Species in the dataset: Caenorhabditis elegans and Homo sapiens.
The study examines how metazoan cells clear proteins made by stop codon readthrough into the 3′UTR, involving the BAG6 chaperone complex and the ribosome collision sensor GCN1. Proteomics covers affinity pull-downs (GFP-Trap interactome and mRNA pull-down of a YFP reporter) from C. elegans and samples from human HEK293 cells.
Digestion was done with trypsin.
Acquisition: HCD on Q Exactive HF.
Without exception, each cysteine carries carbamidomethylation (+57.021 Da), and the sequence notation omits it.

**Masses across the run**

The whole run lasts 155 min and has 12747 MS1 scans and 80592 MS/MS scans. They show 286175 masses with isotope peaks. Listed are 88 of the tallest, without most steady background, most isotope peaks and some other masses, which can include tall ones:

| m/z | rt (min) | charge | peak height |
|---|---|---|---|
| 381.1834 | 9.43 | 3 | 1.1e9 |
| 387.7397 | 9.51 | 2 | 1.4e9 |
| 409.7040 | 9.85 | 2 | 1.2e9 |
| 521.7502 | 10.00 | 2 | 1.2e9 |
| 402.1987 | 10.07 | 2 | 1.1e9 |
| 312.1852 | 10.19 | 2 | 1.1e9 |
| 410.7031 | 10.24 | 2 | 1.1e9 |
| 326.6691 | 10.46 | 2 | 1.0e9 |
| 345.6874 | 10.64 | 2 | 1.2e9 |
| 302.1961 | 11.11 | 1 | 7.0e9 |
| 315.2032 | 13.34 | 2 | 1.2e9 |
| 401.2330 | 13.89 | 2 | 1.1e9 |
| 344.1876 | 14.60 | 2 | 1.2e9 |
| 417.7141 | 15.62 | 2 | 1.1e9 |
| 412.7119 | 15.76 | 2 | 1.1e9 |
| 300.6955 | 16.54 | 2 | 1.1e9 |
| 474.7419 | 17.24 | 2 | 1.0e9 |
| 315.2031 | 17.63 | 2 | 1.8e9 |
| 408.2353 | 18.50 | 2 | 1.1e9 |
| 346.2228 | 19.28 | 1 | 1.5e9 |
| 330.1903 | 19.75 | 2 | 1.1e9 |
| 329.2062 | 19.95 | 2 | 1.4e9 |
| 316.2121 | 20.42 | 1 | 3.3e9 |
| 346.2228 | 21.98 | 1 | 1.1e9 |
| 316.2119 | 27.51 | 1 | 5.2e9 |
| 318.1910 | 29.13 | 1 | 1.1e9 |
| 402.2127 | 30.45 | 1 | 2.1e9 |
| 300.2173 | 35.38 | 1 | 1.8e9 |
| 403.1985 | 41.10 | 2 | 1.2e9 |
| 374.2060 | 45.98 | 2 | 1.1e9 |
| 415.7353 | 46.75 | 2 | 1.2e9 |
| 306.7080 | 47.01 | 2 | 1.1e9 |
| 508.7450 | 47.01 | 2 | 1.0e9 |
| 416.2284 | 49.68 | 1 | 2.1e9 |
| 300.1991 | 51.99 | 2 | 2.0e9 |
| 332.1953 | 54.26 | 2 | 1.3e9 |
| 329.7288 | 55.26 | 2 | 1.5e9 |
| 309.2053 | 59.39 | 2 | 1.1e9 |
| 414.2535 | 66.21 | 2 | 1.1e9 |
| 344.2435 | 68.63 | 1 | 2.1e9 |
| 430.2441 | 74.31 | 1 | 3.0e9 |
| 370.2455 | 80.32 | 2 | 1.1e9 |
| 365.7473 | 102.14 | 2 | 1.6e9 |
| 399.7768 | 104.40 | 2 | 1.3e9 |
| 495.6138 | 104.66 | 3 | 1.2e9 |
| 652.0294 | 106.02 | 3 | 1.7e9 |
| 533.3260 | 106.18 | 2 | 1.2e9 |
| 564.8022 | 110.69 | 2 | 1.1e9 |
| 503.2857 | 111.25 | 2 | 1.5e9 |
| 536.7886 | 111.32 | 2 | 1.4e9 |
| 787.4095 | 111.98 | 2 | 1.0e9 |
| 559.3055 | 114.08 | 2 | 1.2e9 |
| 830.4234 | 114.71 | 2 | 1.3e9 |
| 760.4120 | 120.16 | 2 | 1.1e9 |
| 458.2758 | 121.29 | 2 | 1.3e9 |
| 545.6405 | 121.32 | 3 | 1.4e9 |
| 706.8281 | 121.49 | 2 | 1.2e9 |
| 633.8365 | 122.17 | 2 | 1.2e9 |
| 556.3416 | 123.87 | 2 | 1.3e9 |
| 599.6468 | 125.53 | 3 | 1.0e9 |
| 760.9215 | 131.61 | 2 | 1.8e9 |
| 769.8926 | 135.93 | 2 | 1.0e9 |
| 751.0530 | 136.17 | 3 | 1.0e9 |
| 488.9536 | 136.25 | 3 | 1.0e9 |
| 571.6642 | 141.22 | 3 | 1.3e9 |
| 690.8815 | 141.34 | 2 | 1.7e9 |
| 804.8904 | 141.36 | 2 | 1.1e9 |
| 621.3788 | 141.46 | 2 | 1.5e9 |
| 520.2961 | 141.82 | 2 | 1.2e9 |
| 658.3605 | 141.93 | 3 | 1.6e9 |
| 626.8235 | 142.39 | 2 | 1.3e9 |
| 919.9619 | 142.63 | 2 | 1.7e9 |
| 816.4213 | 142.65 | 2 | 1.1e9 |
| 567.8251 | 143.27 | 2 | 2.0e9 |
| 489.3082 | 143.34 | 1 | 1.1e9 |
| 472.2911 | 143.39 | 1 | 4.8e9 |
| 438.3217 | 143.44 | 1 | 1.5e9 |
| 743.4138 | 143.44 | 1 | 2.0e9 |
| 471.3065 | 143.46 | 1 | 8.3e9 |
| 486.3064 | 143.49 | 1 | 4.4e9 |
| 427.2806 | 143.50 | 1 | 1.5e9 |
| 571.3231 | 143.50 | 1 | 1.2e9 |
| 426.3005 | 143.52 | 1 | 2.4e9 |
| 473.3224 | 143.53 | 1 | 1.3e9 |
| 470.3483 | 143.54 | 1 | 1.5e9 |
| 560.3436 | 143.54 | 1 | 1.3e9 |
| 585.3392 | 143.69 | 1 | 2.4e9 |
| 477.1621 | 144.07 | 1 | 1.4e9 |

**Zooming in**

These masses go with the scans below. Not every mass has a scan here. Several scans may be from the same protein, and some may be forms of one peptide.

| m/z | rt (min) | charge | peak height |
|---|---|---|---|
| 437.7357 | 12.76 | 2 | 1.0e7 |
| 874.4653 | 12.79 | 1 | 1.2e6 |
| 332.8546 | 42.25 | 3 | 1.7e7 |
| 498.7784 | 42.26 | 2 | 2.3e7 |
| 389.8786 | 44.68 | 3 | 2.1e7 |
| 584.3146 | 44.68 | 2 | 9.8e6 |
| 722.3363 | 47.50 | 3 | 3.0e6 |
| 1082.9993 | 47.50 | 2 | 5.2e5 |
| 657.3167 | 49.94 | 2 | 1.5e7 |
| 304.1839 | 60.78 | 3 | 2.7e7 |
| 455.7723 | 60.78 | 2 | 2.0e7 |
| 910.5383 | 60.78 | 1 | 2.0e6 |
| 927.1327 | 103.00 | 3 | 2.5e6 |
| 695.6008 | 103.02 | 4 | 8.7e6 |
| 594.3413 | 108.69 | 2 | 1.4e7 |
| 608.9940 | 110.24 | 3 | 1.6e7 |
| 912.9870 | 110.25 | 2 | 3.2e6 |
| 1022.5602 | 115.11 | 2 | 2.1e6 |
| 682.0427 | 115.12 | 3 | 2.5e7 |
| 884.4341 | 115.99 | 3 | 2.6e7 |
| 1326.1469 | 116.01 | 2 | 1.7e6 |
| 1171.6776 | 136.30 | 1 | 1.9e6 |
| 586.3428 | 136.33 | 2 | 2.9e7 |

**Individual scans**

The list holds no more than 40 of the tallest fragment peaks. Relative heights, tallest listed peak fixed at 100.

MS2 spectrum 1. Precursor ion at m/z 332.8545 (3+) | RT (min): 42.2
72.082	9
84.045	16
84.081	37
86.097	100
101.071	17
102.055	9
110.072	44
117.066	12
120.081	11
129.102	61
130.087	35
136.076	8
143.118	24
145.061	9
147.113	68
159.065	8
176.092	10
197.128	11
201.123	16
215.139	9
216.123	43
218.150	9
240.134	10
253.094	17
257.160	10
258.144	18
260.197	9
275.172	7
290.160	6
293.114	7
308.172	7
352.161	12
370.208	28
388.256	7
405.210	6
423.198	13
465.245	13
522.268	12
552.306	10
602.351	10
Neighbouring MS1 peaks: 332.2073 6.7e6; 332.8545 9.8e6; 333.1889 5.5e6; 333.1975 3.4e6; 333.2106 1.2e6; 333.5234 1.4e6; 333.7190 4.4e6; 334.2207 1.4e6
Rank 1: SGIHDVLQK - confident, 99%
What each peak is: 86.097 is immonium L/I | 147.113 is y1 | 129.102 is y1-18 | 110.072 is immonium H | 84.081 is immonium K-17 | 130.087 is y1-17 | 370.208 is y6^2 | 258.144 is b3 | 253.094 is int(HD) | 101.071 is immonium Q | 84.045 is immonium Q-17 | 465.245 is int(IHDV) | 423.198 is int(GIHD) | 352.161 is int(HDV) | 117.066 is a2 | 602.351 is y5 | 257.160 is y2-18 | 240.134 is b3-18 | 145.061 is b2 | 72.082 is immonium V | 308.172 is int(GIH) | 388.256 is y3 | 275.172 is y2

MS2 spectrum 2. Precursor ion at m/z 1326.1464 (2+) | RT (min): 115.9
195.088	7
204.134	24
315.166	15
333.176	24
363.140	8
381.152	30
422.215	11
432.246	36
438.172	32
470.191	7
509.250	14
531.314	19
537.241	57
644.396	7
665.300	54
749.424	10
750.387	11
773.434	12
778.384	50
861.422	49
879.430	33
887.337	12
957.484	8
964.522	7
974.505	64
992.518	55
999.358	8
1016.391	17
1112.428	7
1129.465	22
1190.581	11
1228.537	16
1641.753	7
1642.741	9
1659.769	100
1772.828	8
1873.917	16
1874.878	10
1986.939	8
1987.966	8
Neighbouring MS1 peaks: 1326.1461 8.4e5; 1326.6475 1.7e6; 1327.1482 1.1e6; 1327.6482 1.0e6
Rank 1: DQHGVQITIPNEETNSDEIVVEGK - confident, 99%
What each peak is: 1659.769 is y15 | 974.505 is b9-18 | 537.241 is b5 | 992.518 is b9 | 665.300 is b6 | 778.384 is b7 | 861.422 is b8-18 | 432.246 is y4 | 879.430 is b8 | 438.172 is b4 | 381.152 is b3 | 204.134 is y2 | 333.176 is y3 | 531.314 is y5 | 1873.917 is y17 | 315.166 is y3-18 | 773.434 is y7 | 1190.581 is y11 | 750.387 is a7 | 422.215 is int(QHGV) | 1642.741 is y15-17 | 363.140 is b3-18 | 957.484 is y9-18 | 1641.753 is y15-18 | 644.396 is y6 | 195.088 is int(HG) | 964.522 is a9 | 470.191 is int(PNEE)

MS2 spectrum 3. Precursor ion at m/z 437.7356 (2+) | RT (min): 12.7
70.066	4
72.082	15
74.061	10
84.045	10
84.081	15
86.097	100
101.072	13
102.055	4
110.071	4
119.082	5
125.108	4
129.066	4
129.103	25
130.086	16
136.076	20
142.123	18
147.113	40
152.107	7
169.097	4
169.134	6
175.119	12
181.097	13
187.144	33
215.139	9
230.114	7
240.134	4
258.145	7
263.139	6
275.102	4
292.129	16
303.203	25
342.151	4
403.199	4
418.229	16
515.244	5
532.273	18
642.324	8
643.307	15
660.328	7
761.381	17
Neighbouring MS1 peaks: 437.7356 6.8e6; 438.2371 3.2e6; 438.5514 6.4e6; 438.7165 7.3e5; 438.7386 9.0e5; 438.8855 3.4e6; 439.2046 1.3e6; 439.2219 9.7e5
Rank 1: LTQNN(deam)GVK - confident, 98%
What each peak is: 86.097 is immonium L/I | 147.113 is y1 | 187.144 is a2 | 303.203 is y3 | 129.103 is y1-18 | 532.273 is y5 | 761.381 is y7 | 418.229 is y4 | 130.086 is y1-17 | 72.082 is immonium V | 84.081 is immonium K-17 | 643.307 is y6-17 | 101.072 is immonium Q | 84.045 is immonium Q-17 | 74.061 is immonium T | 215.139 is b2 | 230.114 is int(TQ) | 660.328 is y6 | 515.244 is y5-17

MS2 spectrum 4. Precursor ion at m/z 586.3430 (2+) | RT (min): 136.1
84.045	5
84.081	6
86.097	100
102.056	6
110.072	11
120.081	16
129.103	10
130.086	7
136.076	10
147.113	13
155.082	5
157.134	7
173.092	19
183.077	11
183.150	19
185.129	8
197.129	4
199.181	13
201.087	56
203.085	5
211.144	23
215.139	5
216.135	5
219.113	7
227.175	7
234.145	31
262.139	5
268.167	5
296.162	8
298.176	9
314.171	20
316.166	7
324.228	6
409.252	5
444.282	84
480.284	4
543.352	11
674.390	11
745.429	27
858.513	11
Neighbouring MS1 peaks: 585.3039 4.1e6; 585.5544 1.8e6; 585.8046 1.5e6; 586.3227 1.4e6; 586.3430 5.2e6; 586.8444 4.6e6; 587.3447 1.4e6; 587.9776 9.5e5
Rank 1: EALLAMVPISK - confident, 99%
What each peak is: 86.097 is immonium L/I | 444.282 is y4 | 201.087 is b2 | 234.145 is y2 | 745.429 is y7 | 211.144 is int(PI) | 314.171 is b3 | 183.150 is int(PI-28) | 173.092 is a2 | 147.113 is y1 | 199.181 is int(LL-28) | 543.352 is y5 | 674.390 is y6 | 858.513 is y8 | 183.077 is b2-18 | 129.103 is y1-18 | 298.176 is int(PIS) | 296.162 is b3-18 | 185.129 is int(AL) | 130.086 is y1-17 | 227.175 is int(LL) | 157.134 is int(AL-28) | 84.081 is immonium K-17 | 102.056 is a1 | 216.135 is y2-18 | 203.085 is int(AM) | 84.045 is immonium E-18 | 480.284 is b5-18 | 197.129 is int(VP)

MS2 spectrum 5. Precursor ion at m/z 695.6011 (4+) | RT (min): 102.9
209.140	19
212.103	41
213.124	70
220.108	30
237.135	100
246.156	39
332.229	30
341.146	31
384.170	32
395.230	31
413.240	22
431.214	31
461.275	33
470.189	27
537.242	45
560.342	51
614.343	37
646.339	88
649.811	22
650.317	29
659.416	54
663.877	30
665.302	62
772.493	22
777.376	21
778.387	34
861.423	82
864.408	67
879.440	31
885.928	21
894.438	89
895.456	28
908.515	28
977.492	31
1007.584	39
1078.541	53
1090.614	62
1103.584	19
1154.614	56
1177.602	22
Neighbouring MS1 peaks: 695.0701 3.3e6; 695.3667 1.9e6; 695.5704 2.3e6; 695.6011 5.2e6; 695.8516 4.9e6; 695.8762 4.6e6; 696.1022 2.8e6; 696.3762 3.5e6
Compared with scan 2, the neutral mass is about 128.10 Da heavier. The peaks in common include that scan's b5, b6, b7 and b8. Moved by the same mass: that scan's y2 to 332.229 (y3 here), y3 to 461.275 (y4 here), y4 to 560.342 (y5 here), y5 to 659.416 (y6 here), y6 to 772.493 (y7 here).
Rank 1: DQHGVQITIPNEETNSDEIVVEGKK - fairly confident, 90%
What each peak is: 894.438 is y16^2 | 861.423 is b8-18 | 665.302 is b6 | 659.416 is y6 | 560.342 is y5 | 537.242 is b5 | 778.387 is b7 | 461.275 is y4 | 431.214 is b8-18^2 | 341.146 is int(PNE) | 879.440 is b8 | 332.229 is y3 | 470.189 is int(PNEE) | 772.493 is y7 | 885.928 is y16-17^2
Likely co-fragmented peptide: VHM(ox)VAIDIFTTK (2+, m/z 695.87): 237.135 is b2 | 384.170 is b3 | 908.515 is y8 | 1007.584 is y9 | 1154.614 is y10

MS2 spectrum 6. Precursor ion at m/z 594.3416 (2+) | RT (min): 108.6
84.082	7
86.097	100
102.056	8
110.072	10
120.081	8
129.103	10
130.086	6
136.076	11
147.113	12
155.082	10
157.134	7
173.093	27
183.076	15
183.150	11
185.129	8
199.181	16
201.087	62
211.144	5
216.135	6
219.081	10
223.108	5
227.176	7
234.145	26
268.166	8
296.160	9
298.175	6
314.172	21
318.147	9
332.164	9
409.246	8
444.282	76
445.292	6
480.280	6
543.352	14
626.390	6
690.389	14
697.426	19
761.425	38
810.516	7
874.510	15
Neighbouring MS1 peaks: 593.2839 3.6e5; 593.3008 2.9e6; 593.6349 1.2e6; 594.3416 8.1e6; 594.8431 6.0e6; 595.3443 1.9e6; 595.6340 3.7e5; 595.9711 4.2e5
Compared with scan 4, this peptide measures about 16.00 Da heavier. The peaks in common include scan 4's b2, b3, y1, y2, y4 and y5. Moved by the same mass: that scan's y6 to 690.389, y7 to 761.425, y8 to 874.510.
Rank 1: EALLAM(ox)VPISK - confident, 99%
What each peak is: 86.097 is immonium L/I | 444.282 is y4 | 201.087 is b2 | 761.425 is y7 | 173.093 is a2 | 234.145 is y2 | 314.172 is b3 | 697.426 is y7-64 | 199.181 is int(LL-28) | 183.076 is b2-18 | 874.510 is y8 | 690.389 is y6 | 543.352 is y5 | 147.113 is y1 | 183.150 is int(PI-28) | 219.081 is int(AM(ox)) | 129.103 is y1-18 | 296.160 is b3-18 | 332.164 is int(LAM(ox)) | 318.147 is int(AM(ox)V) | 102.056 is a1 | 185.129 is int(AL) | 409.246 is b4-18 | 84.082 is immonium K-17 | 810.516 is y8-64 | 157.134 is int(AL-28) | 227.176 is int(LL) | 480.280 is b5-18 | 298.175 is int(PIS) | 216.135 is y2-18 | 130.086 is y1-17 | 626.390 is y6-64 | 211.144 is int(PI)

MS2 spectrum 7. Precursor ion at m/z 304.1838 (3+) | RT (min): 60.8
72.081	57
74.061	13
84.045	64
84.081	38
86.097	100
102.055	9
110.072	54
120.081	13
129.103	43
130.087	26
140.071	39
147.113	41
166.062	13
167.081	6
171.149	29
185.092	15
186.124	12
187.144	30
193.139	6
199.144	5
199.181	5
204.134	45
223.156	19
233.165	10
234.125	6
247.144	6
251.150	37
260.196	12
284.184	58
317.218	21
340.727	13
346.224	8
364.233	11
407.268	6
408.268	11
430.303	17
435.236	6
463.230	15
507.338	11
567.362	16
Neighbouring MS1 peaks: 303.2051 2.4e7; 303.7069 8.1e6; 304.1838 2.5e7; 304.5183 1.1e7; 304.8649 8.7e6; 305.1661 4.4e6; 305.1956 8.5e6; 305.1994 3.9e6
Rank 1: ETIHLLGK - confident, 99%
What each peak is: 86.097 is immonium L/I | 84.045 is immonium E-18 | 284.184 is y5^2 | 110.072 is immonium H | 204.134 is y2 | 129.103 is y1-18 | 147.113 is y1 | 84.081 is immonium K-17 | 251.150 is int(IH) | 130.087 is y1-17 | 317.218 is y3 | 223.156 is int(IH-28) | 430.303 is y4 | 567.362 is y5 | 463.230 is b4-18 | 74.061 is y1^2 | 340.727 is y6^2 | 186.124 is y2-18 | 364.233 is int(IHL) | 102.055 is a1

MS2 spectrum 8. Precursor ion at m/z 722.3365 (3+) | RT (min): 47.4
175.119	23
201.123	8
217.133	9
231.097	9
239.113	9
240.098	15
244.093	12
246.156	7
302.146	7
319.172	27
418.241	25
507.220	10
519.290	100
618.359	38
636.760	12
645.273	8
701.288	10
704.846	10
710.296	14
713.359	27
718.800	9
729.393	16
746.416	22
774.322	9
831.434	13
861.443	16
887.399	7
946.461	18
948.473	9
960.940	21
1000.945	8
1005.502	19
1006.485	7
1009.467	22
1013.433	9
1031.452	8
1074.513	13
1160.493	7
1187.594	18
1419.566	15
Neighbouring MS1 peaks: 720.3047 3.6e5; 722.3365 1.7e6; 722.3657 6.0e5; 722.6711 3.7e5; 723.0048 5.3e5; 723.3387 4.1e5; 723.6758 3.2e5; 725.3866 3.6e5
Rank 1: FPNNREEGSEGSDQVTVSGR - confident, 99%
What each peak is: 519.290 is y5 | 618.359 is y6 | 319.172 is y3 | 418.241 is y4 | 175.119 is y1 | 1009.467 is y19^2 | 746.416 is y7 | 960.940 is y18^2 | 1005.502 is y10 | 861.443 is y8 | 729.393 is y7-17 | 1419.566 is b13 | 710.296 is b13^2 | 244.093 is int(DQ) | 701.288 is b13-18^2 | 507.220 is b9-18^2 | 774.322 is b14^2 | 948.473 is y9 | 1013.433 is b9-18 | 217.133 is a2 | 1000.945 is y19-17^2 | 201.123 is int(VT) | 1031.452 is b9 | 1160.493 is b10 | 302.146 is y3-17 | 887.399 is b7

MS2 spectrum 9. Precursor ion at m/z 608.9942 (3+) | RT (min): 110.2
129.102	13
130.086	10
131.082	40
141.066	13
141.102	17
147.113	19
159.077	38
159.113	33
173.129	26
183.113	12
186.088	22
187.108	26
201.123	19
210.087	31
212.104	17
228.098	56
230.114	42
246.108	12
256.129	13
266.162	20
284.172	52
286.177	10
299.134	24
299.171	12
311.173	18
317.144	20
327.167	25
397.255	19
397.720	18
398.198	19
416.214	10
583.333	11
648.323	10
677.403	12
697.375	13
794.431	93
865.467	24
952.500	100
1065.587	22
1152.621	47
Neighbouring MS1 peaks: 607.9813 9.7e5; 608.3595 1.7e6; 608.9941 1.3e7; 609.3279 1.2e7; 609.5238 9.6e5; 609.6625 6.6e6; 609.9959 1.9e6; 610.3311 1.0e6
Rank 1: ASSVVTQSISAPNWLHK - confident, 99%
What each peak is: 952.500 is y8 | 794.431 is y6 | 228.098 is b3-18 | 284.172 is y2 | 1152.621 is y10 | 230.114 is int(TQ) | 131.082 is a2 | 159.077 is b2 | 159.113 is int(SV-28) | 187.108 is int(SV) | 173.129 is int(VT-28) | 327.167 is b4-18 | 299.134 is int(TQS-18) | 865.467 is y7 | 1065.587 is y9 | 317.144 is int(TQS) | 266.162 is y2-18 | 397.255 is y3 | 201.123 is int(VT) | 147.113 is y1 | 397.720 is y6^2 | 212.104 is int(PN) | 256.129 is int(SAP) | 129.102 is y1-18 | 697.375 is y5 | 141.066 is b2-18 | 183.113 is int(VT-18) | 246.108 is b3 | 583.333 is y4 | 416.214 is int(VTQS) | 130.086 is y1-17 | 286.177 is int(SVV) | 648.323 is int(PNWLH)

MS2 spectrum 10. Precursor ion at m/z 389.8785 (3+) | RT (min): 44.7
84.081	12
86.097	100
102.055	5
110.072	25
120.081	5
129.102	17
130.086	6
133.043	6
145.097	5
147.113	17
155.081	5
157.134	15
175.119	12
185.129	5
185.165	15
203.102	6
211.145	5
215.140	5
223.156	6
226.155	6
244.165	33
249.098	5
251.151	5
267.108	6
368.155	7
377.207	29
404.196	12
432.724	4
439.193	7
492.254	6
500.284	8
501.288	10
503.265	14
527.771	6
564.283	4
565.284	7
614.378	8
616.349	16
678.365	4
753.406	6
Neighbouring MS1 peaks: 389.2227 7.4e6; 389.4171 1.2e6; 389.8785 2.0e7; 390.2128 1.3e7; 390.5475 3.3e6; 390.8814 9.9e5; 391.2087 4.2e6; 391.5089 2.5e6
Rank 1: LATEHIVCPK - confident, 99%
What each peak is: 86.097 is immonium L/I | 244.165 is y2 | 377.207 is y6^2 | 110.072 is immonium H | 147.113 is y1 | 129.102 is y1-18 | 616.349 is y5 | 157.134 is a2 | 503.265 is y4 | 84.081 is immonium K-17 | 404.196 is y3 | 368.155 is int(TEH) | 439.193 is int(ATEH) | 130.086 is y1-17 | 223.156 is int(HI-28) | 226.155 is y2-18 | 133.043 is immonium C(cam) | 267.108 is int(EH) | 492.254 is y8^2 | 527.771 is y9^2 | 753.406 is y6 | 249.098 is int(EH-18) | 185.129 is b2 | 102.055 is immonium E | 251.151 is int(HI) | 432.724 is y7-18^2

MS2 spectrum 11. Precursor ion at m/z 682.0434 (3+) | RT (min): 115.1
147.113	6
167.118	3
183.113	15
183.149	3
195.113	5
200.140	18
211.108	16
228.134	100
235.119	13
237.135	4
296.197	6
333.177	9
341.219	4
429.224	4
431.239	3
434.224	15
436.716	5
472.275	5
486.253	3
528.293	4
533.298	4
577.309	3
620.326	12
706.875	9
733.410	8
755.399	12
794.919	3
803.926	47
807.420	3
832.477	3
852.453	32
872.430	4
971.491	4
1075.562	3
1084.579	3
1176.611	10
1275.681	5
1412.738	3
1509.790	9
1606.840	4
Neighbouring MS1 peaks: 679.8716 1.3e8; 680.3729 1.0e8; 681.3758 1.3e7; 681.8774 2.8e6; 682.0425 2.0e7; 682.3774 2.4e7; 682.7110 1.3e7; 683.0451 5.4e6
Rank 1: INIPPPHVTNEVISVTGEK - confident, 99%
What each peak is: 228.134 is b2 | 803.926 is y15^2 | 852.453 is y16^2 | 200.140 is a2 | 211.108 is b2-17 | 434.224 is y4 | 235.119 is int(PH) | 755.399 is y14^2 | 620.326 is y6 | 1176.611 is y11 | 1509.790 is y14 | 333.177 is y3 | 706.875 is y13^2 | 733.410 is y7 | 147.113 is y1 | 1275.681 is y12 | 195.113 is int(PP) | 341.219 is b3 | 429.224 is int(PPPH) | 1606.840 is y15 | 533.298 is y5 | 528.293 is int(PPPHV) | 237.135 is int(HV) | 431.239 is int(PPHV) | 1075.562 is y10 | 794.919 is y15-18^2 | 1412.738 is y13 | 832.477 is y8 | 167.118 is int(PP-28)

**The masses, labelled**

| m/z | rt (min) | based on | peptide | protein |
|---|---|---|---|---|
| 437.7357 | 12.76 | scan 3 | LTQNN(deam)GVK | vgln-1 |
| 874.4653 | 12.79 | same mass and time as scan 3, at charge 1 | LTQNN(deam)GVK | vgln-1 |
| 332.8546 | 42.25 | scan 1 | SGIHDVLQK | vgln-1 |
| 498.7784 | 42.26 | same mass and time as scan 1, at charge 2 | SGIHDVLQK | vgln-1 |
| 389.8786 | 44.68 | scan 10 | LATEHIVCPK | vgln-1 |
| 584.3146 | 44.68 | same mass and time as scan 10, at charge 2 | LATEHIVCPK | vgln-1 |
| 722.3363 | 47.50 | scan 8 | FPNNREEGSEGSDQVTVSGR | vgln-1 |
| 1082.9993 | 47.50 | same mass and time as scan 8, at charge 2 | FPNNREEGSEGSDQVTVSGR | vgln-1 |
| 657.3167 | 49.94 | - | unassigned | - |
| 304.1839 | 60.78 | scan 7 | ETIHLLGK | vgln-1 |
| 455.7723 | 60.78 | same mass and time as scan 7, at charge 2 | ETIHLLGK | vgln-1 |
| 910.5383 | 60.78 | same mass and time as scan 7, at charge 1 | ETIHLLGK | vgln-1 |
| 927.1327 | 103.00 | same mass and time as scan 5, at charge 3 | DQHGVQITIPNEETNSDEIVVEGKK | vgln-1 |
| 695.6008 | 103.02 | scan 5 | DQHGVQITIPNEETNSDEIVVEGKK | vgln-1 |
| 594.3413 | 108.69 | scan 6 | EALLAM(ox)VPISK | vgln-1 |
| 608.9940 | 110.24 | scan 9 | ASSVVTQSISAPNWLHK | vgln-1 |
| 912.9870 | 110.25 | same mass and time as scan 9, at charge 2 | ASSVVTQSISAPNWLHK | vgln-1 |
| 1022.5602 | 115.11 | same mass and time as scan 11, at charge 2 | INIPPPHVTNEVISVTGEK | vgln-1 |
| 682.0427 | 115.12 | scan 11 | INIPPPHVTNEVISVTGEK | vgln-1 |
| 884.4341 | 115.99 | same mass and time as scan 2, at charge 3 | DQHGVQITIPNEETNSDEIVVEGK | vgln-1 |
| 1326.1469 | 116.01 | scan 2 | DQHGVQITIPNEETNSDEIVVEGK | vgln-1 |
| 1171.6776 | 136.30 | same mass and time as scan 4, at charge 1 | EALLAMVPISK | vgln-1 |
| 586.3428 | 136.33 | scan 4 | EALLAMVPISK | vgln-1 |

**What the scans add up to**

- Scans 1, 2, 3, 4, 5, 6, 7, 8, 9, 10 and 11: 10 peptides of K Homology domain-containing protein (vgln-1, Q17832). These scans cover residues 207-216, 233-259, 300-308, 345-361, 446-470, 755-762, 892-911 and 920-930 of its 1220 residues.